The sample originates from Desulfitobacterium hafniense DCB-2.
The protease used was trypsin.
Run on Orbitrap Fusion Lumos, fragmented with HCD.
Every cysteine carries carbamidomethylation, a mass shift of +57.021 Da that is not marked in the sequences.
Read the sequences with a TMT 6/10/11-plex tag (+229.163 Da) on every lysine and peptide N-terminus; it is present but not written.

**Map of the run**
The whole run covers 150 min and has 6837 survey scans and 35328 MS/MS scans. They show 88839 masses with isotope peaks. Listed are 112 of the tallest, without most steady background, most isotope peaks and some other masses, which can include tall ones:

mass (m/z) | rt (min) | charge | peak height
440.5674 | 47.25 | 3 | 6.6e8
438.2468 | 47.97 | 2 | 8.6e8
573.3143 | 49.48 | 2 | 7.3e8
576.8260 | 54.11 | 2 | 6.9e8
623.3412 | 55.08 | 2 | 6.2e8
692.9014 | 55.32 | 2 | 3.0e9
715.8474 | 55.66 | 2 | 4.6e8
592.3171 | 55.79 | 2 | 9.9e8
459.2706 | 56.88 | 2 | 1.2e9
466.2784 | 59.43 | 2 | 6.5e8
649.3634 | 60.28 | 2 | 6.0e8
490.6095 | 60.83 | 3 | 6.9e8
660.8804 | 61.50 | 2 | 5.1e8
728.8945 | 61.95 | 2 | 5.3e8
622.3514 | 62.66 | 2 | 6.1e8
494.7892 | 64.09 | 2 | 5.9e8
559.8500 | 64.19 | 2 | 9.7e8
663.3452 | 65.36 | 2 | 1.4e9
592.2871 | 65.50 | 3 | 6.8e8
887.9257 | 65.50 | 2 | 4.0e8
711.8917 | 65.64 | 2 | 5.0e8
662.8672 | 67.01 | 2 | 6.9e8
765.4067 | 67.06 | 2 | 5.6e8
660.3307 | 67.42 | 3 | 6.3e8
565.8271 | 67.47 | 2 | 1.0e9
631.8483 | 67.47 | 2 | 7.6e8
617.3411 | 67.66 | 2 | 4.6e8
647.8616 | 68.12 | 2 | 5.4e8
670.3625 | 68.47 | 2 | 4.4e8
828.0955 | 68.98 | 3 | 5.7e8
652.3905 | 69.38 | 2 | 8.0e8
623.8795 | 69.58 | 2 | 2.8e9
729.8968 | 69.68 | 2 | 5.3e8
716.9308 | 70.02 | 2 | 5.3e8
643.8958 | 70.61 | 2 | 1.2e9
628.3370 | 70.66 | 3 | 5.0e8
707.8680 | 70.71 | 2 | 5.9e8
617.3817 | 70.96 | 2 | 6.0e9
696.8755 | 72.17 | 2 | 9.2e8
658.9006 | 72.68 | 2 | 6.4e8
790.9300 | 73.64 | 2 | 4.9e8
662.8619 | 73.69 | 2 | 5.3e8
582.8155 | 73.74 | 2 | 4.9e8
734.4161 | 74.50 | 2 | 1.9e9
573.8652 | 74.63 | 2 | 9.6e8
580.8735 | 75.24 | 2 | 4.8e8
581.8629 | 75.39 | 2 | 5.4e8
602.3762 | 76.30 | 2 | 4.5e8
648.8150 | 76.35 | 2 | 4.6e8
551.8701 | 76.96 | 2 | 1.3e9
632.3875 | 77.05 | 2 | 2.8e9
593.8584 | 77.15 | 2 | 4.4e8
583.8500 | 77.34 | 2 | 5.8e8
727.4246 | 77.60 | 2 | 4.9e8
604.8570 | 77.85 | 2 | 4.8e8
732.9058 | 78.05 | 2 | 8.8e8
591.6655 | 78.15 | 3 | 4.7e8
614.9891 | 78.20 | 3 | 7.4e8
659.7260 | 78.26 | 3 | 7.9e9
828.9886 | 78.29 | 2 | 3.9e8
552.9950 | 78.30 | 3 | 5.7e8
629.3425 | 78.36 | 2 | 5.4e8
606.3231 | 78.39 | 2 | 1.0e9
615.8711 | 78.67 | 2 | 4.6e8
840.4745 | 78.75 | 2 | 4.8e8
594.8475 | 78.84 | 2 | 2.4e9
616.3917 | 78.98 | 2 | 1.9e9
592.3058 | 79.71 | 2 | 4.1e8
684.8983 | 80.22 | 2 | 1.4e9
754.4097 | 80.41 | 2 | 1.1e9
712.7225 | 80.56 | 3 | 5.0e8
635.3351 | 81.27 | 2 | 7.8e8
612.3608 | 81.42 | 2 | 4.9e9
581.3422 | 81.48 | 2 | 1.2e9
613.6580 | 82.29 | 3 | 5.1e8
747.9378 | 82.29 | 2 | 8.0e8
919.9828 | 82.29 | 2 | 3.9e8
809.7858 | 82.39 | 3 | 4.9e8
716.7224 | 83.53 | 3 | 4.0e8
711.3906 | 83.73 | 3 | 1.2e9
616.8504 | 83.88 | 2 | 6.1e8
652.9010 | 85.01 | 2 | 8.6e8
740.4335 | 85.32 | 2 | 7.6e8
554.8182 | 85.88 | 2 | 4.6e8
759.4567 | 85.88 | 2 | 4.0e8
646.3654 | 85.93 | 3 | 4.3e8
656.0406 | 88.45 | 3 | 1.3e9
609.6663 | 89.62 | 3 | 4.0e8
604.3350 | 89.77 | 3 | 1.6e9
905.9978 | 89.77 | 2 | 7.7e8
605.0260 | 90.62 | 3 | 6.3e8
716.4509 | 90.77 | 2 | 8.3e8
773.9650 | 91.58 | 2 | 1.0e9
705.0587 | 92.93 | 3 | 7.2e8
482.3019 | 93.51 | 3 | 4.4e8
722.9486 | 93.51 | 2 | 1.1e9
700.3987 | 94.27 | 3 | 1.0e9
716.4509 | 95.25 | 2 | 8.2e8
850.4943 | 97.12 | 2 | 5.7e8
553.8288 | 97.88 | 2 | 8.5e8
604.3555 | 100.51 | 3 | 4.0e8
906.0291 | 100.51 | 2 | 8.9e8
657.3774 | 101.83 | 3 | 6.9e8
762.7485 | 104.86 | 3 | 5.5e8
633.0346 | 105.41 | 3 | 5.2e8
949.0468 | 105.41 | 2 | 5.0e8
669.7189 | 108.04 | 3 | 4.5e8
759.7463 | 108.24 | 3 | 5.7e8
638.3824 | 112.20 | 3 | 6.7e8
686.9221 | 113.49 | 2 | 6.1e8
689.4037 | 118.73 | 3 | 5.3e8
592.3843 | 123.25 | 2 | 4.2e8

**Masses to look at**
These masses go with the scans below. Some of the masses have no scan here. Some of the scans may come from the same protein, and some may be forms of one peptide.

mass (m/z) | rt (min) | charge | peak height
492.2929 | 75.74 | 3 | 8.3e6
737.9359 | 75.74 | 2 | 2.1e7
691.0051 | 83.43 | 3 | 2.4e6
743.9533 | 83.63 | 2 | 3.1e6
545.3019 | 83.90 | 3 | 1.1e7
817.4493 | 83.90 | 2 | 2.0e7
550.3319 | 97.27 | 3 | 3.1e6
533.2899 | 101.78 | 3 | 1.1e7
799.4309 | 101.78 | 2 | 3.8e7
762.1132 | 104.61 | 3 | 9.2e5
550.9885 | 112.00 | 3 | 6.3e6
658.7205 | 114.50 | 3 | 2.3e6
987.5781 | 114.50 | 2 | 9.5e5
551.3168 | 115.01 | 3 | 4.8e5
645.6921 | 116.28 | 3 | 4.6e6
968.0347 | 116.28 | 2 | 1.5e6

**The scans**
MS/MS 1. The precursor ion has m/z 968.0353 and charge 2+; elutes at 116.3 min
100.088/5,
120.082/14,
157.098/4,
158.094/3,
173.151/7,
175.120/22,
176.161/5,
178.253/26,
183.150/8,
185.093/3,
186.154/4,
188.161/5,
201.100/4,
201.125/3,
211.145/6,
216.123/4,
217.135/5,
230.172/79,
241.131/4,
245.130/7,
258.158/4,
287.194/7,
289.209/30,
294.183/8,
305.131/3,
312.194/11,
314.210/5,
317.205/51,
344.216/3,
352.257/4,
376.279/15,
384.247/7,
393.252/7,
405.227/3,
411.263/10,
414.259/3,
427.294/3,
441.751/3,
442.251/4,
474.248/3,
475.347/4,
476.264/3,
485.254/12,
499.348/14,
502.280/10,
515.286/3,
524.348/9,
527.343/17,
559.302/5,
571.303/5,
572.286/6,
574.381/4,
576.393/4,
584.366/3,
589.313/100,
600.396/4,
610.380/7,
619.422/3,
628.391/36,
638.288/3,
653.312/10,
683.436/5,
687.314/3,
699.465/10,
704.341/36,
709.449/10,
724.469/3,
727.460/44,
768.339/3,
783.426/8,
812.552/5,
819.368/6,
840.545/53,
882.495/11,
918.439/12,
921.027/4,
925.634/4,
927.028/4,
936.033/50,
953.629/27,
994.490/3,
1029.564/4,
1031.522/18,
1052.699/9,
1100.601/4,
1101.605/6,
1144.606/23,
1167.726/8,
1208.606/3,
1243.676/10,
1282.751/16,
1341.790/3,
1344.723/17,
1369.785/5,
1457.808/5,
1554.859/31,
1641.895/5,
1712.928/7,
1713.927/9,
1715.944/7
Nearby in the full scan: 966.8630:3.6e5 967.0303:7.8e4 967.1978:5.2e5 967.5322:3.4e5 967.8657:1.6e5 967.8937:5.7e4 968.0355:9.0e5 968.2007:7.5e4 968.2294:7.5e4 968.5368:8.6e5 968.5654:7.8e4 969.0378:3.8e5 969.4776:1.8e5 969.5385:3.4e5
Marked peaks: 175.120 is y(1) +R, 653.312 is y(5), 768.339 is y(6) +D, 1208.606 is y(10), 317.205 is b(1) +S, 414.259 is b(2) +P, 527.343 is b(3) +I, 628.391 is b(4) +T, 727.460 is b(5) +V, 840.545 is b(6) +L, 953.629 is b(7) +I, 1052.699 is b(8) +V, 1167.726 is b(9) +D, 1282.751 is b(10) +D, 1369.785 is b(11) +S, 158.094 is y(1)-NH3, 258.158 is y(2)-CH4SO, 305.131 is y(2)-NH3, 405.227 is y(3)-CH4SO, 502.280 is y(4)-CH4SO, 589.313 is y(5)-CH4SO, 704.341 is y(6)-CH4SO, 819.368 is y(7)-CH4SO, 918.439 is y(8)-CH4SO, 1031.522 is y(9)-CH4SO, 1144.606 is y(10)-CH4SO, 1243.676 is y(11)-CH4SO, 1344.723 is y(12)-CH4SO, 1457.808 is y(13)-CH4SO, 1554.859 is y(14)-CH4SO, 610.380 is b(4)-H2O, 709.449 is b(5)-H2O, 289.209 is a(1), 499.348 is a(3), 600.396 is a(4), 699.465 is a(5), 812.552 is a(6), 925.634 is a(7), 1341.790 is a(11), 936.033 is prec-CH4SO^2, 294.183 is int PIT-H2O, 312.194 is int PIT, 314.210 is int ITV, 411.263 is int PITV, 427.294 is int ITVL, 524.348 is int PITVL, 120.082 is immonium F, 230.172 is whole tag
Putative IDs: {"SPITVLIVDDSPFM[+15.9949]R": 0.99}
Protein: Protein-glutamate methylesterase/protein-glutamine glutaminase (cheB, Q24T61)

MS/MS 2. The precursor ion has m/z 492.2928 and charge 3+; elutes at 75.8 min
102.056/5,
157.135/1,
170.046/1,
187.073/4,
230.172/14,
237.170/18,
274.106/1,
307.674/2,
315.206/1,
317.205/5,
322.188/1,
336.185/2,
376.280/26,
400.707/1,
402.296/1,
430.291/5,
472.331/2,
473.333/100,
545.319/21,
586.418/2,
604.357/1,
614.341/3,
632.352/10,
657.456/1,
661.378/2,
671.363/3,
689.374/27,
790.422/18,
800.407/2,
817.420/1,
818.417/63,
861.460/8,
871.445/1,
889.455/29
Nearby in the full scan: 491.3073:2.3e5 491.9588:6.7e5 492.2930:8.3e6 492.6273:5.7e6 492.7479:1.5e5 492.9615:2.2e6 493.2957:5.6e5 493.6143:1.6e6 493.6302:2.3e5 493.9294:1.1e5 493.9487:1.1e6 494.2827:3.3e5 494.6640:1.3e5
Marked peaks: 376.280 is y(1) +K, 473.333 is y(2) +P, 237.170 is y(2)^2, 586.418 is y(3) +L, 657.456 is y(4) +A, 317.205 is b(1) +S, 430.291 is b(2) +L, 545.319 is b(3) +D, 632.352 is b(4) +S, 689.374 is b(5) +G, 818.417 is b(6) +E, 889.455 is b(7) +A, 614.341 is b(4)-H2O, 671.363 is b(5)-H2O, 800.407 is b(6)-H2O, 871.445 is b(7)-H2O, 402.296 is a(2), 604.357 is a(4), 661.378 is a(5), 790.422 is a(6), 861.460 is a(7), 187.073 is int GE, 274.106 is int SGE, 102.056 is immonium E, 230.172 is whole tag
Putative IDs: {"SLDSGEALPK": 0.99}
Protein: Protein-glutamate methylesterase/protein-glutamine glutaminase (cheB, Q24T61)

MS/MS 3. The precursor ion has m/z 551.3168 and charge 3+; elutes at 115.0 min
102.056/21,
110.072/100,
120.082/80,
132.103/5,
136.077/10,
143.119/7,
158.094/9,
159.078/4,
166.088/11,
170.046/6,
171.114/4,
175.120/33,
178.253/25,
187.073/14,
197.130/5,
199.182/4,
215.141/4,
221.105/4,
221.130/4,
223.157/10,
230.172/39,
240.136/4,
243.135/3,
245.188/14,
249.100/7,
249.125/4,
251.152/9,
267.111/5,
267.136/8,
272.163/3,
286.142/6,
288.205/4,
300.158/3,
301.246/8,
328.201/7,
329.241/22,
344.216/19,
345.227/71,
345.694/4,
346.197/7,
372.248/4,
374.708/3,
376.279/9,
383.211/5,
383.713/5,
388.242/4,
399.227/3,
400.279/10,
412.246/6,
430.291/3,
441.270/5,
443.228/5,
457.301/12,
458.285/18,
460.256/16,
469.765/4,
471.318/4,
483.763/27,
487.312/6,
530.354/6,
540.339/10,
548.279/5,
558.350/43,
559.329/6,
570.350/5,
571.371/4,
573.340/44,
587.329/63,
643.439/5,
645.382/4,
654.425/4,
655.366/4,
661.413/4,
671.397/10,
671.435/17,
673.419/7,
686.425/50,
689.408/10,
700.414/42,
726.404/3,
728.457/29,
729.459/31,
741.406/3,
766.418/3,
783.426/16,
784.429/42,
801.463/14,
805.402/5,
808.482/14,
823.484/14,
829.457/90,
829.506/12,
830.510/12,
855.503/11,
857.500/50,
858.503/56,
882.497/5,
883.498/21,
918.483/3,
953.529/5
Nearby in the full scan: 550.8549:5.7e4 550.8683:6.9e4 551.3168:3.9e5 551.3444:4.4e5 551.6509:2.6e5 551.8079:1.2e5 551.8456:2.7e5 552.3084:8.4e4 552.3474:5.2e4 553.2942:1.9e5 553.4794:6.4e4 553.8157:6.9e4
Marked peaks: 175.120 is y(1) +R, 288.205 is y(2) +L, 345.227 is y(3) +G, 460.256 is y(4) +D, 573.340 is y(5) +I, 686.425 is y(6) +L, 823.484 is y(7) +H, 412.246 is y(7)^2, 329.241 is b(1) +V, 458.285 is b(2) +Q[+0.9840], 587.329 is b(3) +E, 700.414 is b(4) +L, 829.457 is b(5) +E, 483.763 is b(6)^2 +H, 158.094 is y(1)-NH3, 328.201 is y(3)-NH3, 443.228 is y(4)-NH3, 301.246 is a(1), 430.291 is a(2), 559.329 is a(3), 801.463 is a(5), 143.119 is int GL-CO, 171.114 is int GL, 215.141 is int EL-CO, 223.157 is int HL-CO, 243.135 is int EL, 249.100 is int EH-H2O, 251.152 is int HL, 267.111 is int EH, 286.142 is int IDG, 399.227 is int LIDG, 102.056 is immonium E, 110.072 is immonium H, 230.172 is whole tag
Putative IDs: {"VQ[+0.9840]ELEHLIDGLR": 0.99}
Protein: Uncharacterized protein (Dhaf_2990, B8FYU0)

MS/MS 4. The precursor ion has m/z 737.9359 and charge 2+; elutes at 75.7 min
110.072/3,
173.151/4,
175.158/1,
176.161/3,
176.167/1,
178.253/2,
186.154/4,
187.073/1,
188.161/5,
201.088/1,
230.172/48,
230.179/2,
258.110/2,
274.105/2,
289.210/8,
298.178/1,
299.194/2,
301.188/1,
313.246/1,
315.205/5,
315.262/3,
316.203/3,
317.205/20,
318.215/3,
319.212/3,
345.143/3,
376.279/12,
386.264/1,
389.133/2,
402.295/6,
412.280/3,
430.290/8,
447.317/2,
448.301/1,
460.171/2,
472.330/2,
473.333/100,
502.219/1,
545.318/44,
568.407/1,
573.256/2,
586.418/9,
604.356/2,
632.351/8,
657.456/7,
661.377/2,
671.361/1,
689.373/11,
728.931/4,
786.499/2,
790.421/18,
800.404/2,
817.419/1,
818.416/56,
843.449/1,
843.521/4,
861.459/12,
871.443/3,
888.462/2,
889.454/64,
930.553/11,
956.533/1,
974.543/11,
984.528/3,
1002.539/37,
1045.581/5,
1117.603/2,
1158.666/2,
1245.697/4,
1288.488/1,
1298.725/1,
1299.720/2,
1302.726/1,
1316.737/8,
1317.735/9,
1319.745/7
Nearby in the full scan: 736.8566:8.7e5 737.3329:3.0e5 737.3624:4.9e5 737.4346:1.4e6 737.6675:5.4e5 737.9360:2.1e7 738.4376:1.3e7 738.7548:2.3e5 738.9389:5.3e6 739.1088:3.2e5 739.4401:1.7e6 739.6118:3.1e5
Same neutral mass as scan 2, in a different charge state and at about the same time. The peaks in common include that scan's b(4), b(5), b(6), b(7), y(1), y(2), y(3) and y(4).
Marked peaks: 376.279 is y(1) +K, 473.333 is y(2) +P, 586.418 is y(3) +L, 657.456 is y(4) +A, 786.499 is y(5) +E, 843.521 is y(6) +G, 930.553 is y(7) +S, 1045.581 is y(8) +D, 1158.666 is y(9) +L, 317.205 is b(1) +S, 430.290 is b(2) +L, 545.318 is b(3) +D, 632.351 is b(4) +S, 689.373 is b(5) +G, 818.416 is b(6) +E, 889.454 is b(7) +A, 1002.539 is b(8) +L, 568.407 is y(3)-H2O, 412.280 is b(2)-H2O, 671.361 is b(5)-H2O, 800.404 is b(6)-H2O, 871.443 is b(7)-H2O, 984.528 is b(8)-H2O, 289.210 is a(1), 402.295 is a(2), 604.356 is a(4), 661.377 is a(5), 790.421 is a(6), 861.459 is a(7), 974.543 is a(8), 728.931 is prec-H2O^2, 187.073 is int GE, 201.088 is int EA, 258.110 is int GEA, 274.105 is int SGE, 345.143 is int SGEA, 389.133 is int DSGE, 230.172 is whole tag
Putative IDs: {"SLDSGEALPK": 0.99}
Protein: Protein-glutamate methylesterase/protein-glutamine glutaminase (cheB, Q24T61)

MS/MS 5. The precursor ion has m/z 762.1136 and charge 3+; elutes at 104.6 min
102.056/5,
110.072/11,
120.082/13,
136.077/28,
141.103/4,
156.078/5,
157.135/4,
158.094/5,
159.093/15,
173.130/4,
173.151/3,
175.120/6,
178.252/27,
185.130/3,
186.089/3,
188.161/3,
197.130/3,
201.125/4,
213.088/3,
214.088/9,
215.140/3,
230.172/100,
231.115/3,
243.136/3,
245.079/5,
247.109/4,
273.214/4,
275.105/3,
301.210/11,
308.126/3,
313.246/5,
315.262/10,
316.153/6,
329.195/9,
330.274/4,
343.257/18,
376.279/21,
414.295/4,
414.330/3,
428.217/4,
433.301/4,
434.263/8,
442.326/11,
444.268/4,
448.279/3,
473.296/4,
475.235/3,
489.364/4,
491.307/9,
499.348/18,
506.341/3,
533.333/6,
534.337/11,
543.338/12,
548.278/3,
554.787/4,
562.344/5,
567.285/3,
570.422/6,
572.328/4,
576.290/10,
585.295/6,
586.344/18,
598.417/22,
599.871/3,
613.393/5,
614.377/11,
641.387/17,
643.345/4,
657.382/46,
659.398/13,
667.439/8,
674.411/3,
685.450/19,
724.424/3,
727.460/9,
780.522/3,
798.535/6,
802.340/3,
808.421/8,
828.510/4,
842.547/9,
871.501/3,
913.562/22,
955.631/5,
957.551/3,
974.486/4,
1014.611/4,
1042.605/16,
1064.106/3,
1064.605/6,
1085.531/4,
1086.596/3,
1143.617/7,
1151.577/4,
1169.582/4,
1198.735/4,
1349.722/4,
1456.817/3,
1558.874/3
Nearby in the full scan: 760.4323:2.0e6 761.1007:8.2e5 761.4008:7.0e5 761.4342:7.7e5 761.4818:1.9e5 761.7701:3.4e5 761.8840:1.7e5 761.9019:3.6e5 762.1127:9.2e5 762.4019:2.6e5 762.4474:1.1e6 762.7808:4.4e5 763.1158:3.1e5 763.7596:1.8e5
Marked peaks: 175.120 is y(1) +R, 329.195 is y(3) +PG, 842.547 is y(6) +GVK, 955.631 is y(7) +L, 1198.735 is y(9) +GW, 599.871 is y(9)^2, 1456.817 is y(11) +EE, 871.501 is y(14)^2 +ALT, 301.210 is b(1) +A, 414.295 is b(2) +I, 543.338 is b(3) +E, 614.377 is b(4) +A, 727.460 is b(5) +L, 828.510 is b(6) +T, 957.551 is b(7) +E, 1086.596 is b(8) +E, 1143.617 is b(9) +G, 158.094 is y(1)-NH3, 273.214 is a(1), 102.056 is immonium E, 159.093 is immonium W, 230.172 is whole tag
Putative IDs: {"AIEALTEEGWLGVKPGR": 0.99}
Protein: Uncharacterized protein (Dhaf_2990, B8FYU0)
Further peaks fit a co-eluting peptide: IVGVSLDEYQFM[+15.9949]PADK [z=3] - 376.279 is y(1), 442.326 is b(2), 491.307 is y(2), 499.348 is b(3), 562.344 is y(3), 598.417 is b(4), 659.398 is y(4), 685.450 is b(5), 798.535 is b(6), 913.562 is b(7), 1042.605 is b(8)

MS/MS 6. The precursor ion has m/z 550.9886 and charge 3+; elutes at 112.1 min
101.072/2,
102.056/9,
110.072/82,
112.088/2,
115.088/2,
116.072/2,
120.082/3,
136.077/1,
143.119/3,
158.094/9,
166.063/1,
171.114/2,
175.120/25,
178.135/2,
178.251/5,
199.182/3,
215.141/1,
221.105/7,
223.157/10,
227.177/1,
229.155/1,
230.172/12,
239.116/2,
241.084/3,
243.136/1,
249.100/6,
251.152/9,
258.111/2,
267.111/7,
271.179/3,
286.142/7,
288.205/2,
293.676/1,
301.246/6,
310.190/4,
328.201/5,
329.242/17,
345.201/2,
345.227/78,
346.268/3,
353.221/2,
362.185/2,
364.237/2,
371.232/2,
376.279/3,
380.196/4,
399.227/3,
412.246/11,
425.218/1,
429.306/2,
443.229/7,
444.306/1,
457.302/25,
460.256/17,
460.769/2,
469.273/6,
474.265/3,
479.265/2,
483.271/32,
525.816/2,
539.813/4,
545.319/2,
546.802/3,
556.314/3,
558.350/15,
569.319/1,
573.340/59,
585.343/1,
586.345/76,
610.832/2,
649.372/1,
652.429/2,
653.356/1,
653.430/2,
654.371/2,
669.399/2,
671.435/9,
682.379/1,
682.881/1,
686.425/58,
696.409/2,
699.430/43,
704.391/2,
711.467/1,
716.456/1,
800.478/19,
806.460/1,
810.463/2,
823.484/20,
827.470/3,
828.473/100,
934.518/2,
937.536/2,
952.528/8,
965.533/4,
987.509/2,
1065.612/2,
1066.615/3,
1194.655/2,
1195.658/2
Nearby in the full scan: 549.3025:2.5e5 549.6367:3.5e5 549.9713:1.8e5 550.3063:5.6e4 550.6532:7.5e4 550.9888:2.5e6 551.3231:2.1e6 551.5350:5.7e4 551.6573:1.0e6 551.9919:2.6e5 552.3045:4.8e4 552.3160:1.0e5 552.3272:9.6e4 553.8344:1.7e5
Against scan 3, the neutral mass is about 0.98 Da lighter. Recurring here: that scan's y(1), y(2), y(3), y(4), y(5), y(6), y(7) and y(7)^2. Moved by the same mass, divided by the ion's charge: scan 3's b(2) to 457.302, b(3) to 586.345, b(4) to 699.430, b(5) to 828.473, b(6)^2 to 483.271.
Marked peaks: 175.120 is y(1) +R, 288.205 is y(2) +L, 345.227 is y(3) +G, 460.256 is y(4) +D, 573.340 is y(5) +I, 686.425 is y(6) +L, 823.484 is y(7) +H, 412.246 is y(7)^2, 952.528 is y(8) +E, 1065.612 is y(9) +L, 1194.655 is y(10) +E, 329.242 is b(1) +V, 457.302 is b(2) +Q, 586.345 is b(3) +E, 699.430 is b(4) +L, 828.473 is b(5) +E, 965.533 is b(6) +H, 483.271 is b(6)^2, 539.813 is b(7)^2 +L, 682.379 is b(10)^2 +IDG, 158.094 is y(1)-NH3, 271.179 is y(2)-NH3, 328.201 is y(3)-NH3, 443.229 is y(4)-NH3, 556.314 is y(5)-NH3, 669.399 is y(6)-NH3, 806.460 is y(7)-NH3, 934.518 is y(8)-H2O, 569.319 is b(3)-NH3, 810.463 is b(5)-H2O, 474.265 is b(6)-H2O^2, 301.246 is a(1), 429.306 is a(2), 558.350 is a(3), 671.435 is a(4), 800.478 is a(5), 937.536 is a(6), 545.319 is prec-NH3^3, 143.119 is int GL-CO, 171.114 is int GL, 199.182 is int LI-CO, 215.141 is int EL-CO, 223.157 is int HL-CO, 227.177 is int LI, 239.116 is int EH-CO, 243.136 is int EL, 249.100 is int EH-H2O, 251.152 is int HL, 258.111 is int QE, 267.111 is int EH, 286.142 is int IDG, 362.185 is int LEH-H2O, 364.237 is int HLI, 380.196 is int LEH, 399.227 is int LIDG, 479.265 is int HLID, 101.072 is immonium Q, 102.056 is immonium E, 110.072 is immonium H, 112.088 is immonium R-NH3, 230.172 is whole tag, 682.881 is b(10)^2 M+1, 1066.615 is y(9) M+1, 1195.658 is y(10) M+1
Putative IDs: {"VQELEHLIDGLR": 0.99}
Protein: Uncharacterized protein (Dhaf_2990, B8FYU0)

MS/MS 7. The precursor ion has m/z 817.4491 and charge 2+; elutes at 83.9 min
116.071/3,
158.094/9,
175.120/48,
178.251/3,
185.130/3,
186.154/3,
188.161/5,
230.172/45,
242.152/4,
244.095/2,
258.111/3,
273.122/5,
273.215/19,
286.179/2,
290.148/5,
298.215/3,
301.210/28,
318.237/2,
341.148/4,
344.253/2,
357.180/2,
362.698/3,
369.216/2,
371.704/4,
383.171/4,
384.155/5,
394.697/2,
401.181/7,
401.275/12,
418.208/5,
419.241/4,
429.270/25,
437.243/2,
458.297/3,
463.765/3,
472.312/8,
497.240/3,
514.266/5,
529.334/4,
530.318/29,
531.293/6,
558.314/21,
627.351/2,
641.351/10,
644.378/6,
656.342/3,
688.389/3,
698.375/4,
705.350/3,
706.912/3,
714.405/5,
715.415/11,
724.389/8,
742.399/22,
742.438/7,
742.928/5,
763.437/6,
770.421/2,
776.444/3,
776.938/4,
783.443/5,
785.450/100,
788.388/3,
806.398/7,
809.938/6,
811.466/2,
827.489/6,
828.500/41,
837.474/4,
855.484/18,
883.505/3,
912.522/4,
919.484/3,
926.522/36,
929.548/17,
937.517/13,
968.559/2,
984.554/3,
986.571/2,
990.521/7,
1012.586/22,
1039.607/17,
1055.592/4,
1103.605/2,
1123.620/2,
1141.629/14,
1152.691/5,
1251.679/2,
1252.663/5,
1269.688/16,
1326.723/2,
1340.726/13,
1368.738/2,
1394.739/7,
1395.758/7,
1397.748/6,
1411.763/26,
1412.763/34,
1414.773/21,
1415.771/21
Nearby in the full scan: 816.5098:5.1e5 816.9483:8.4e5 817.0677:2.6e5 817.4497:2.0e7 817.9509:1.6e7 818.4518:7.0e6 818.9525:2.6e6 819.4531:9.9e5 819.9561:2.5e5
Marked peaks: 175.120 is y(1) +R, 290.148 is y(2) +D, 418.208 is y(3) +Q, 531.293 is y(4) +L, 644.378 is y(5) +L, 715.415 is y(6) +A, 828.500 is y(7) +I, 929.548 is y(8) +T, 301.210 is b(1) +A, 429.270 is b(2) +Q, 558.314 is b(3) +E, 705.350 is b(4) +M[+15.9949], 806.398 is b(5) +T, 919.484 is b(6) +I, 990.521 is b(7) +A, 1103.605 is b(8) +L, 158.094 is y(1)-NH3, 273.122 is y(2)-NH3, 401.181 is y(3)-NH3, 514.266 is y(4)-NH3, 627.351 is y(5)-NH3, 912.522 is y(8)-NH3, 1012.586 is y(9)-CH4SO, 1141.629 is y(10)-CH4SO, 1269.688 is y(11)-CH4SO, 641.351 is b(4)-CH4SO, 742.399 is b(5)-CH4SO, 788.388 is b(5)-H2O, 855.484 is b(6)-CH4SO, 926.522 is b(7)-CH4SO, 1039.607 is b(8)-CH4SO, 1152.691 is b(9)-CH4SO, 273.215 is a(1), 401.275 is a(2), 530.318 is a(3), 785.450 is prec-CH4SO^2, 286.179 is int TIA, 298.215 is int IAL, 357.180 is int LQD, 230.172 is whole tag
Putative IDs: {"AQEM[+15.9949]TIALLQDR": 0.99}
Protein: Uncharacterized protein (Dhaf_2990, B8FYU0)

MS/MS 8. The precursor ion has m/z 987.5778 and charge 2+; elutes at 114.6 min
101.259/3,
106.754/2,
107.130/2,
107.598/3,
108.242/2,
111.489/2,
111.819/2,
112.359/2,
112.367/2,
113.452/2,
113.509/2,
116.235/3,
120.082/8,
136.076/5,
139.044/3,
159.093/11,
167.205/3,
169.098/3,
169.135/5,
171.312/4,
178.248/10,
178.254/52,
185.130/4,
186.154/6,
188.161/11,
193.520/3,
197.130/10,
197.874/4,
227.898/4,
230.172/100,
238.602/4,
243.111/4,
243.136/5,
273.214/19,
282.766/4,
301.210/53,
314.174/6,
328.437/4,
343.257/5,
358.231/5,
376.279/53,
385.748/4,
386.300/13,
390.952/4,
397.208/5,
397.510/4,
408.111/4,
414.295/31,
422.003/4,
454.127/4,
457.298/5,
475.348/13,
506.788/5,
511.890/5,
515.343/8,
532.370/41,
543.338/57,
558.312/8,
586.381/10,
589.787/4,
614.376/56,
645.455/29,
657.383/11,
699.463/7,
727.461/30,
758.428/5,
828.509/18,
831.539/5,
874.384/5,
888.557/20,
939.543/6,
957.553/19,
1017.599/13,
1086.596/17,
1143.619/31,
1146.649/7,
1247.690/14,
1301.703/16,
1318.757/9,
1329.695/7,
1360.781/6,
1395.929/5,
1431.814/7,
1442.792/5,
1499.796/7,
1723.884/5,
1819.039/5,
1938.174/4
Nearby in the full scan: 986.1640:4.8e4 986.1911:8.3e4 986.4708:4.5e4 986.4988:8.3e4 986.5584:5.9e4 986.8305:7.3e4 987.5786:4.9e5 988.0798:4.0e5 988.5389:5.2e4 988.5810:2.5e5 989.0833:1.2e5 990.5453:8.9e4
Relative to scan 5, the neutral mass is about 310.18 Da lighter. The peaks in common include scan 5's b(2), b(3), b(4), b(5), b(6), b(7), b(8) and b(9). Shifted by that mass: scan 5's y(6) to 532.370 (y(3) here), y(7) to 645.455 (y(4) here), y(9) to 888.557 (y(6) here), y(11) to 1146.649 (y(8) here).
Marked peaks: 376.279 is y(1) +K, 475.348 is y(2) +V, 532.370 is y(3) +G, 645.455 is y(4) +L, 831.539 is y(5) +W, 888.557 is y(6) +G, 1017.599 is y(7) +E, 1146.649 is y(8) +E, 1247.690 is y(9) +T, 1360.781 is y(10) +L, 1431.814 is y(11) +A, 301.210 is b(1) +A, 414.295 is b(2) +I, 543.338 is b(3) +E, 614.376 is b(4) +A, 727.461 is b(5) +L, 828.509 is b(6) +T, 957.553 is b(7) +E, 1086.596 is b(8) +E, 1143.619 is b(9) +G, 1329.695 is b(10) +W, 1442.792 is b(11) +L, 1499.796 is b(12) +G, 939.543 is b(7)-H2O, 273.214 is a(1), 386.300 is a(2), 515.343 is a(3), 586.381 is a(4), 699.463 is a(5), 1301.703 is a(10), 185.130 is int AL, 243.136 is int IE, 314.174 is int IEA, 159.093 is immonium W, 230.172 is whole tag
Putative IDs: {"AIEALTEEGWLGVK": 0.99}
Protein: Uncharacterized protein (Dhaf_2990, B8FYU0)

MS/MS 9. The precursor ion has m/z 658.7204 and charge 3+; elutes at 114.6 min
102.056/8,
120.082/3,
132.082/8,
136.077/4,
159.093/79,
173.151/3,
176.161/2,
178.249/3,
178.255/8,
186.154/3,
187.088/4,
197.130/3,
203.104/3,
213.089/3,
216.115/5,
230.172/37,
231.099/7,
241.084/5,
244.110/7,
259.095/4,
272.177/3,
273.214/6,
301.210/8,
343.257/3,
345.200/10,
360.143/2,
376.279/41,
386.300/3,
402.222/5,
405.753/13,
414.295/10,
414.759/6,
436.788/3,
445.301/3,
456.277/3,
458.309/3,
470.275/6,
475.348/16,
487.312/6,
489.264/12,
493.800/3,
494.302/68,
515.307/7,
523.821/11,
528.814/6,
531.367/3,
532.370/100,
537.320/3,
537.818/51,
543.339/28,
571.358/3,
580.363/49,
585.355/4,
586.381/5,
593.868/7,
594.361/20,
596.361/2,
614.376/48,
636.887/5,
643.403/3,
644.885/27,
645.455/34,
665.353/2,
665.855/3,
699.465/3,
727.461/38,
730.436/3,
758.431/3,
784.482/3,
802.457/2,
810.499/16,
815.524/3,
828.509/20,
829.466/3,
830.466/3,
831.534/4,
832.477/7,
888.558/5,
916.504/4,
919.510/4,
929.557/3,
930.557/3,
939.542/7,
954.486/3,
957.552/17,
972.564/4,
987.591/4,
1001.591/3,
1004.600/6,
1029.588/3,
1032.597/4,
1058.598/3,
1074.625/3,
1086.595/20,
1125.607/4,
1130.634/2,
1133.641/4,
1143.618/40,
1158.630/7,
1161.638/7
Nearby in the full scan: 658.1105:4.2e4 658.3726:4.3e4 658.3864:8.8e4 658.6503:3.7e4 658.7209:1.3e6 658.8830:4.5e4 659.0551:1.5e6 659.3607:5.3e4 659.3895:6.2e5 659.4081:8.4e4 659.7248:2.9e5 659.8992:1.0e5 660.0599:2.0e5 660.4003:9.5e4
Same neutral mass as scan 8, at another charge and at about the same time. Shared peaks include scan 8's b(8), b(9), y(1), y(2), y(3), y(4), y(5) and y(6).
Marked peaks: 376.279 is y(1) +K, 475.348 is y(2) +V, 532.370 is y(3) +G, 645.455 is y(4) +L, 831.534 is y(5) +W, 888.558 is y(6) +G, 301.210 is b(1) +A, 414.295 is b(2) +I, 543.339 is b(3) +E, 614.376 is b(4) +A, 727.461 is b(5) +L, 828.509 is b(6) +T, 957.552 is b(7) +E, 1086.595 is b(8) +E, 1143.618 is b(9) +G, 596.361 is b(4)-H2O, 810.499 is b(6)-H2O, 939.542 is b(7)-H2O, 1125.607 is b(9)-H2O, 273.214 is a(1), 386.300 is a(2), 586.381 is a(4), 699.465 is a(5), 929.557 is a(7), 1058.598 is a(8), 203.104 is int TE-CO, 213.089 is int TE-H2O, 216.115 is int GW-CO, 231.099 is int TE, 241.084 is int EE-H2O, 244.110 is int GW, 259.095 is int EE, 360.143 is int TEE, 102.056 is immonium E, 159.093 is immonium W, 230.172 is whole tag, 930.557 is a(7) M+1
Putative IDs: {"AIEALTEEGWLGVK": 0.99}
Protein: Uncharacterized protein (Dhaf_2990, B8FYU0)

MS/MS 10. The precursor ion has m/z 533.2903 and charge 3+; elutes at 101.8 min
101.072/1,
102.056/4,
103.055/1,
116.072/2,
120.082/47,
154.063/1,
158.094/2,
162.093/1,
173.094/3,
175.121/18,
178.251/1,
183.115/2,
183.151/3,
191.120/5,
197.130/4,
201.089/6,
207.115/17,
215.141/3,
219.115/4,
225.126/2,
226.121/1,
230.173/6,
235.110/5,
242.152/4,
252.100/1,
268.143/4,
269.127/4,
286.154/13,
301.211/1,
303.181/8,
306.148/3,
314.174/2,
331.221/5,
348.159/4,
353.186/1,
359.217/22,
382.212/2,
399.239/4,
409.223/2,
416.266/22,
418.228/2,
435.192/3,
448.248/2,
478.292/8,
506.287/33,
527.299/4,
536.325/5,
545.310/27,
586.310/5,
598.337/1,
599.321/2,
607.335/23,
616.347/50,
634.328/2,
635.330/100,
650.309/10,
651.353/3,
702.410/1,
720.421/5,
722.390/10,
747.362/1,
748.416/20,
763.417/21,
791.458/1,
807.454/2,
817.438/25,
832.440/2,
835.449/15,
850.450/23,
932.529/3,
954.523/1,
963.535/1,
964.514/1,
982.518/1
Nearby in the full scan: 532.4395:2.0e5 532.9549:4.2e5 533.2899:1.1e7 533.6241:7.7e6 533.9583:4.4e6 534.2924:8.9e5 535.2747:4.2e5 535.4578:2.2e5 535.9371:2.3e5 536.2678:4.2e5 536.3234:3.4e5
Marked peaks: 175.121 is y(1) +R, 303.181 is y(2) +Q, 416.266 is y(3) +I, 545.310 is y(4) +E, 616.347 is y(5) +A, 763.417 is y(6) +F, 382.212 is y(6)^2, 850.450 is y(7) +S, 963.535 is y(8) +I, 359.217 is b(1) +E, 506.287 is b(2) +F, 635.330 is b(3) +E, 748.416 is b(4) +I, 835.449 is b(5) +S, 982.518 is b(6) +F, 158.094 is y(1)-NH3, 286.154 is y(2)-NH3, 399.239 is y(3)-NH3, 527.299 is y(4)-H2O, 598.337 is y(5)-H2O, 599.321 is y(5)-NH3, 832.440 is y(7)-H2O, 817.438 is b(5)-H2O, 964.514 is b(6)-H2O, 331.221 is a(1), 478.292 is a(2), 607.335 is a(3), 720.421 is a(4), 807.454 is a(5), 954.523 is a(6), 173.094 is int AE-CO, 191.120 is int FA-CO, 201.089 is int AE, 207.115 is int SF-CO, 219.115 is int FA, 235.110 is int SF, 242.152 is int IQ, 306.148 is int SFA, 314.174 is int AEI, 348.159 is int FAE, 435.192 is int SFAE, 101.072 is immonium Q, 102.056 is immonium E, 120.082 is immonium F, 230.173 is whole tag
Putative IDs: {"EFEISFAEIQR": 0.99}
Protein: Uncharacterized protein (Dhaf_2990, B8FYU0)

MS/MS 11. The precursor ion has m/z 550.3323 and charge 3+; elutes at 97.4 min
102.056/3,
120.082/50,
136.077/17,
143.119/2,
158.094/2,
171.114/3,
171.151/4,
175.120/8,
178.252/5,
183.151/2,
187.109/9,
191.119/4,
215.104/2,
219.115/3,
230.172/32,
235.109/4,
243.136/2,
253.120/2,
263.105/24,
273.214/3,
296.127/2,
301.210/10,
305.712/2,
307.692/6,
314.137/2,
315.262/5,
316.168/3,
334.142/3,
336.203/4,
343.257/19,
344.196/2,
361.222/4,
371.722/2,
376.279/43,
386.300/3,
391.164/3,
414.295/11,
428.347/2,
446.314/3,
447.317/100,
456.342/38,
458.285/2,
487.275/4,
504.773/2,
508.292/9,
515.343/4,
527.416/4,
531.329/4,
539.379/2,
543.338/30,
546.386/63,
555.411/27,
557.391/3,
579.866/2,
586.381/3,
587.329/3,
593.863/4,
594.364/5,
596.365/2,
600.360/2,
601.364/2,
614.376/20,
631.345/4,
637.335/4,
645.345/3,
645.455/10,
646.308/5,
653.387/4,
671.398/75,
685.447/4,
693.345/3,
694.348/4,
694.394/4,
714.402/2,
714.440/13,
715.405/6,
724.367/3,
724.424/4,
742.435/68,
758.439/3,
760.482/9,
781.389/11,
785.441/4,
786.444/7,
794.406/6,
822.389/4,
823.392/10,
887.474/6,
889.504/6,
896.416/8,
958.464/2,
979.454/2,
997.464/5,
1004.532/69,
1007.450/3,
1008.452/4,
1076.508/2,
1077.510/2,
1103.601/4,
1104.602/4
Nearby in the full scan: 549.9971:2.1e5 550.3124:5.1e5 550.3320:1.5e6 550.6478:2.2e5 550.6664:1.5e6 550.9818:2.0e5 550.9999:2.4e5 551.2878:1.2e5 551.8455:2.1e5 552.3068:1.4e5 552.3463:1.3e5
Marked peaks: 376.279 is y(1) +K, 447.317 is y(2) +A, 546.386 is y(3) +V, 645.455 is y(4) +V, 760.482 is y(5) +D, 301.210 is b(1) +A, 414.295 is b(2) +L, 543.338 is b(3) +E, 614.376 is b(4) +A, 671.398 is b(5) +G, 742.435 is b(6) +A, 889.504 is b(7) +F, 1004.532 is b(8) +D, 1103.601 is b(9) +V, 596.365 is b(4)-H2O, 653.387 is b(5)-H2O, 724.424 is b(6)-H2O, 273.214 is a(1), 386.300 is a(2), 515.343 is a(3), 586.381 is a(4), 714.440 is a(6), 143.119 is int VA-CO, 171.114 is int VA, 187.109 is int DV-CO, 191.119 is int AF-CO, 215.104 is int DV, 219.115 is int AF, 235.109 is int FD-CO, 243.136 is int LE, 263.105 is int FD, 334.142 is int AFD, 391.164 is int GAFD, 102.056 is immonium E, 120.082 is immonium F, 230.172 is whole tag, 1104.602 is b(9) M+1
Putative IDs: {"ALEAGAFDVVAK": 0.99}
Protein: Protein-glutamate methylesterase/protein-glutamine glutaminase (cheB, Q24T61)

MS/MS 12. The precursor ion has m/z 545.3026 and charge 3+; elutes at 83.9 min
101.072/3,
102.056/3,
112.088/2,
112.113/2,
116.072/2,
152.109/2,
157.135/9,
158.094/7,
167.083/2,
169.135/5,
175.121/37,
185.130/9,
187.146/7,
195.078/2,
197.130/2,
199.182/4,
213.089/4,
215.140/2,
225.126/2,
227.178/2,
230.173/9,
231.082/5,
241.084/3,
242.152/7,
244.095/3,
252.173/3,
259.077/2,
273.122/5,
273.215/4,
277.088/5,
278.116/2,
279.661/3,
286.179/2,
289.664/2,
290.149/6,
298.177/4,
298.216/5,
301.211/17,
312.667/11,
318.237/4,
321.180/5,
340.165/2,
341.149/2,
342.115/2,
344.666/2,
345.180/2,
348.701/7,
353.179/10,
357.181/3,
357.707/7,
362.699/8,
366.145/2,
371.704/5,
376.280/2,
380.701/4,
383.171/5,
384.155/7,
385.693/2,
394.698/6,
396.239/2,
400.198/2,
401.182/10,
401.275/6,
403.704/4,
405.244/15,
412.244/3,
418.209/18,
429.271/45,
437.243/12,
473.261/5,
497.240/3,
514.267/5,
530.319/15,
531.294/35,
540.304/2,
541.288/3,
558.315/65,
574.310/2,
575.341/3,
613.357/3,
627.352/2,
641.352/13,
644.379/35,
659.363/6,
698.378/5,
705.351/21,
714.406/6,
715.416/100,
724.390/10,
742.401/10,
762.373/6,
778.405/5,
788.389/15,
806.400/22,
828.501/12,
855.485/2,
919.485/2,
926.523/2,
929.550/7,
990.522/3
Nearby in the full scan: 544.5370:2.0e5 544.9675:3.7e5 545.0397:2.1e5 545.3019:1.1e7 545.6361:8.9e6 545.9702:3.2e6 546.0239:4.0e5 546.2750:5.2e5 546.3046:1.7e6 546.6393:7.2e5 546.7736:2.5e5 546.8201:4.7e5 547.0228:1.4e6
Same neutral mass as scan 7, at another charge and at about the same time. Recurring here: that scan's y(1), y(2), y(3), y(4), y(5), y(6), y(7) and y(8).
Marked peaks: 175.121 is y(1) +R, 290.149 is y(2) +D, 418.209 is y(3) +Q, 531.294 is y(4) +L, 644.379 is y(5) +L, 715.416 is y(6) +A, 828.501 is y(7) +I, 929.550 is y(8) +T, 301.211 is b(1) +A, 429.271 is b(2) +Q, 558.315 is b(3) +E, 705.351 is b(4) +M[+15.9949], 806.400 is b(5) +T, 919.485 is b(6) +I, 990.522 is b(7) +A, 158.094 is y(1)-NH3, 273.122 is y(2)-NH3, 400.198 is y(3)-H2O, 401.182 is y(3)-NH3, 514.267 is y(4)-NH3, 627.352 is y(5)-NH3, 412.244 is b(2)-NH3, 540.304 is b(3)-H2O, 541.288 is b(3)-NH3, 641.352 is b(4)-CH4SO, 742.401 is b(5)-CH4SO, 788.389 is b(5)-H2O, 855.485 is b(6)-CH4SO, 926.523 is b(7)-CH4SO, 273.215 is a(1), 401.275 is a(2), 530.319 is a(3), 778.405 is a(5), 157.135 is int IA-CO, 185.130 is int IA, 187.146 is int TI-CO, 197.130 is int TI-H2O, 199.182 is int LL-CO, 215.140 is int TI, 227.178 is int LL, 242.152 is int LQ, 244.095 is int QD, 259.077 is int EM[+15.9949]-H2O, 277.088 is int EM[+15.9949], 286.179 is int TIA, 298.216 is int IAL, 357.181 is int LQD, 101.072 is immonium Q, 102.056 is immonium E, 112.088 is immonium R-NH3, 230.173 is whole tag
Putative IDs: {"AQEM[+15.9949]TIALLQDR": 0.99}
Protein: Uncharacterized protein (Dhaf_2990, B8FYU0)

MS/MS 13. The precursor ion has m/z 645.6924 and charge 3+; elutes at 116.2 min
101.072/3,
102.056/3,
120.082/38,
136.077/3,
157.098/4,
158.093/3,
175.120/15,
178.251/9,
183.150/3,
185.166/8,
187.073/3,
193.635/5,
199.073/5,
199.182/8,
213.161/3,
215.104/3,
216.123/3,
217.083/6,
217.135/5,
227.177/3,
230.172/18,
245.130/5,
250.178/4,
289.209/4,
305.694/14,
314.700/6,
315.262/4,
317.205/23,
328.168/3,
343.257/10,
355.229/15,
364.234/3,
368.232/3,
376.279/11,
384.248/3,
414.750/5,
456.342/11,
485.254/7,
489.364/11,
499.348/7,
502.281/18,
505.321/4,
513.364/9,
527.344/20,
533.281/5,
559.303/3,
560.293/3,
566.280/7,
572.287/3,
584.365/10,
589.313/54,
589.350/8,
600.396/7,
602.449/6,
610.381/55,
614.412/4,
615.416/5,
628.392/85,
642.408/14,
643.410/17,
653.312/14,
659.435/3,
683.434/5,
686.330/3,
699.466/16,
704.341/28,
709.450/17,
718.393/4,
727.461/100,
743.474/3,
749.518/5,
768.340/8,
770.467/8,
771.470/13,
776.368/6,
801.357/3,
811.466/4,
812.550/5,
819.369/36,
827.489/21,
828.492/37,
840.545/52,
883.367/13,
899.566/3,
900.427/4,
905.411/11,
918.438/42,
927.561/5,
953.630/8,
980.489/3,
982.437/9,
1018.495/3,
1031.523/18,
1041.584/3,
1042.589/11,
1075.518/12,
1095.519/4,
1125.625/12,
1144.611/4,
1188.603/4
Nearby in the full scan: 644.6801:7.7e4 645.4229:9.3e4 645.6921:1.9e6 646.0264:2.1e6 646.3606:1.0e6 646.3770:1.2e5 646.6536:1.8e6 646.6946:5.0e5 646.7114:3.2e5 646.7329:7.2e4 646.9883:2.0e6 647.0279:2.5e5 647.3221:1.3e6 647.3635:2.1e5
Same neutral mass as scan 1, at another charge and at about the same time. Shared peaks include scan 1's b(3), b(4), b(5), b(6), b(7), y(1), y(5) and y(6).
Marked peaks: 175.120 is y(1) +R, 566.280 is y(4) +PFM[+15.9949], 653.312 is y(5) +S, 768.340 is y(6) +D, 883.367 is y(7) +D, 982.437 is y(8) +V, 1095.519 is y(9) +I, 317.205 is b(1) +S, 527.344 is b(3) +PI, 628.392 is b(4) +T, 727.461 is b(5) +V, 840.545 is b(6) +L, 953.630 is b(7) +I, 158.093 is y(1)-NH3, 502.281 is y(4)-CH4SO, 589.313 is y(5)-CH4SO, 704.341 is y(6)-CH4SO, 819.369 is y(7)-CH4SO, 918.438 is y(8)-CH4SO, 1031.523 is y(9)-CH4SO, 1144.611 is y(10)-CH4SO, 610.381 is b(4)-H2O, 709.450 is b(5)-H2O, 289.209 is a(1), 499.348 is a(3), 600.396 is a(4), 699.466 is a(5), 812.550 is a(6), 185.166 is int VL-CO, 199.182 is int LI-CO, 213.161 is int VL, 215.104 is int VD, 217.135 is int PF-CO, 227.177 is int LI, 245.130 is int PF, 120.082 is immonium F, 230.172 is whole tag
Putative IDs: {"SPITVLIVDDSPFM[+15.9949]R": 0.99}
Protein: Protein-glutamate methylesterase/protein-glutamine glutaminase (cheB, Q24T61)

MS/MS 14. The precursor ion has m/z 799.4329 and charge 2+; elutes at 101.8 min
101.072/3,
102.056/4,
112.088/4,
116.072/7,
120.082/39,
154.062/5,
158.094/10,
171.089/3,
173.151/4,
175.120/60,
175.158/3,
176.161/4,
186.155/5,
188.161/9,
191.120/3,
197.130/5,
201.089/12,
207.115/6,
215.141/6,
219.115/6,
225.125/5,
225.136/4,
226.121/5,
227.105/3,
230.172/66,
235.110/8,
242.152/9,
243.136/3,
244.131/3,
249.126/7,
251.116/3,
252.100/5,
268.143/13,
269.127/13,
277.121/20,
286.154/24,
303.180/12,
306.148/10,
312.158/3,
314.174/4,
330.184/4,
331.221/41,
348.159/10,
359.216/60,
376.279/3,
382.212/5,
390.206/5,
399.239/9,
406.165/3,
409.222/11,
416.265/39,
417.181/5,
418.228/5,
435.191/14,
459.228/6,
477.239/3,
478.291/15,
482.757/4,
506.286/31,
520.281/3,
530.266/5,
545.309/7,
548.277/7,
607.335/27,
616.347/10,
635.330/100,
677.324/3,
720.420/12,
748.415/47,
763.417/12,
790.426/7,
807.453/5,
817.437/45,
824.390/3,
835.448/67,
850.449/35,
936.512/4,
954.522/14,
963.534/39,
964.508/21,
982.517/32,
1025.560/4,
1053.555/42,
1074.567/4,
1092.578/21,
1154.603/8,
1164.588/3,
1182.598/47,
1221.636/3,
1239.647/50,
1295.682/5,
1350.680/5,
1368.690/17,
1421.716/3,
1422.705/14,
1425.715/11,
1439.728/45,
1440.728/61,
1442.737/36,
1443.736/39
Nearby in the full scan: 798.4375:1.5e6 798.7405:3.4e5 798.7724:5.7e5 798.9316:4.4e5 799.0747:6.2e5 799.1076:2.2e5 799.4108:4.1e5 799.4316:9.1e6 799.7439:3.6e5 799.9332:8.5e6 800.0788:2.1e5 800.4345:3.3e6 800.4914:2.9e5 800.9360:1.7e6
The same neutral mass as scan 10, in a different charge state and at about the same time. Recurring here: that scan's y(2), y(3), y(4), y(5), y(6), y(6)^2, y(7) and y(8).
Marked peaks: 175.120 is y(1) +R, 303.180 is y(2) +Q, 416.265 is y(3) +I, 545.309 is y(4) +E, 616.347 is y(5) +A, 763.417 is y(6) +F, 382.212 is y(6)^2, 850.449 is y(7) +S, 963.534 is y(8) +I, 1092.578 is y(9) +E, 1239.647 is y(10) +F, 359.216 is b(1) +E, 506.286 is b(2) +F, 635.330 is b(3) +E, 748.415 is b(4) +I, 835.448 is b(5) +S, 982.517 is b(6) +F, 1053.555 is b(7) +A, 1182.598 is b(8) +E, 1295.682 is b(9) +I, 158.094 is y(1)-NH3, 286.154 is y(2)-NH3, 399.239 is y(3)-NH3, 1074.567 is y(9)-H2O, 1221.636 is y(10)-H2O, 817.437 is b(5)-H2O, 964.508 is b(6)-H2O, 1164.588 is b(8)-H2O, 331.221 is a(1), 478.291 is a(2), 607.335 is a(3), 720.420 is a(4), 807.453 is a(5), 954.522 is a(6), 1025.560 is a(7), 1154.603 is a(8), 790.426 is prec-H2O^2, 191.120 is int FA-CO, 201.089 is int AE, 207.115 is int SF-CO, 215.141 is int EI-CO, 219.115 is int FA, 225.125 is int EI-H2O, 235.110 is int SF, 242.152 is int IQ, 243.136 is int EI, 249.126 is int FE-CO, 277.121 is int FE, 306.148 is int SFA, 314.174 is int AEI, 348.159 is int FAE, 390.206 is int FEI, 435.191 is int SFAE, 477.239 is int FEIS, 101.072 is immonium Q, 102.056 is immonium E, 112.088 is immonium R-NH3, 120.082 is immonium F, 230.172 is whole tag
Putative IDs: {"EFEISFAEIQR": 0.99}
Protein: Uncharacterized protein (Dhaf_2990, B8FYU0)

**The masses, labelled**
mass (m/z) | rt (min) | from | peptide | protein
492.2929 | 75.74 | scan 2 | SLDSGEALPK | cheB
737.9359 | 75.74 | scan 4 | SLDSGEALPK | cheB
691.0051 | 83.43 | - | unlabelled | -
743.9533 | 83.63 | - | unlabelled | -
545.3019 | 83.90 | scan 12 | AQEM[+15.9949]TIALLQDR | Uncharacterized protein (B8FYU0)
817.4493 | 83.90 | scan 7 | AQEM[+15.9949]TIALLQDR | Uncharacterized protein (B8FYU0)
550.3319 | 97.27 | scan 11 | ALEAGAFDVVAK | cheB
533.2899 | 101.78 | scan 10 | EFEISFAEIQR | Uncharacterized protein (B8FYU0)
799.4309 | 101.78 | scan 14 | EFEISFAEIQR | Uncharacterized protein (B8FYU0)
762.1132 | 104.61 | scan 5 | AIEALTEEGWLGVKPGR | Uncharacterized protein (B8FYU0)
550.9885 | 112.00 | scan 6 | VQELEHLIDGLR | Uncharacterized protein (B8FYU0)
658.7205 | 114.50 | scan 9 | AIEALTEEGWLGVK | Uncharacterized protein (B8FYU0)
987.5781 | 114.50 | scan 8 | AIEALTEEGWLGVK | Uncharacterized protein (B8FYU0)
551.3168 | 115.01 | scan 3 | VQ[+0.9840]ELEHLIDGLR | Uncharacterized protein (B8FYU0)
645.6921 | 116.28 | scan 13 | SPITVLIVDDSPFM[+15.9949]R | cheB
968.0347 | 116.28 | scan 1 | SPITVLIVDDSPFM[+15.9949]R | cheB

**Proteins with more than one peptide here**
- Scans 1, 2, 4, 11 and 13: 3 peptides of Protein-glutamate methylesterase/protein-glutamine glutaminase (cheB, Q24T61). These scans cover residues 6-20, 100-111 and 190-199 of its 392 residues.
- Scans 3, 5, 6, 7, 8, 9, 10, 12 and 14: 5 peptides of Uncharacterized protein (Dhaf_2990, B8FYU0). These scans cover residues 26-36, 48-64, 122-133 and 138-149 of its 160 residues.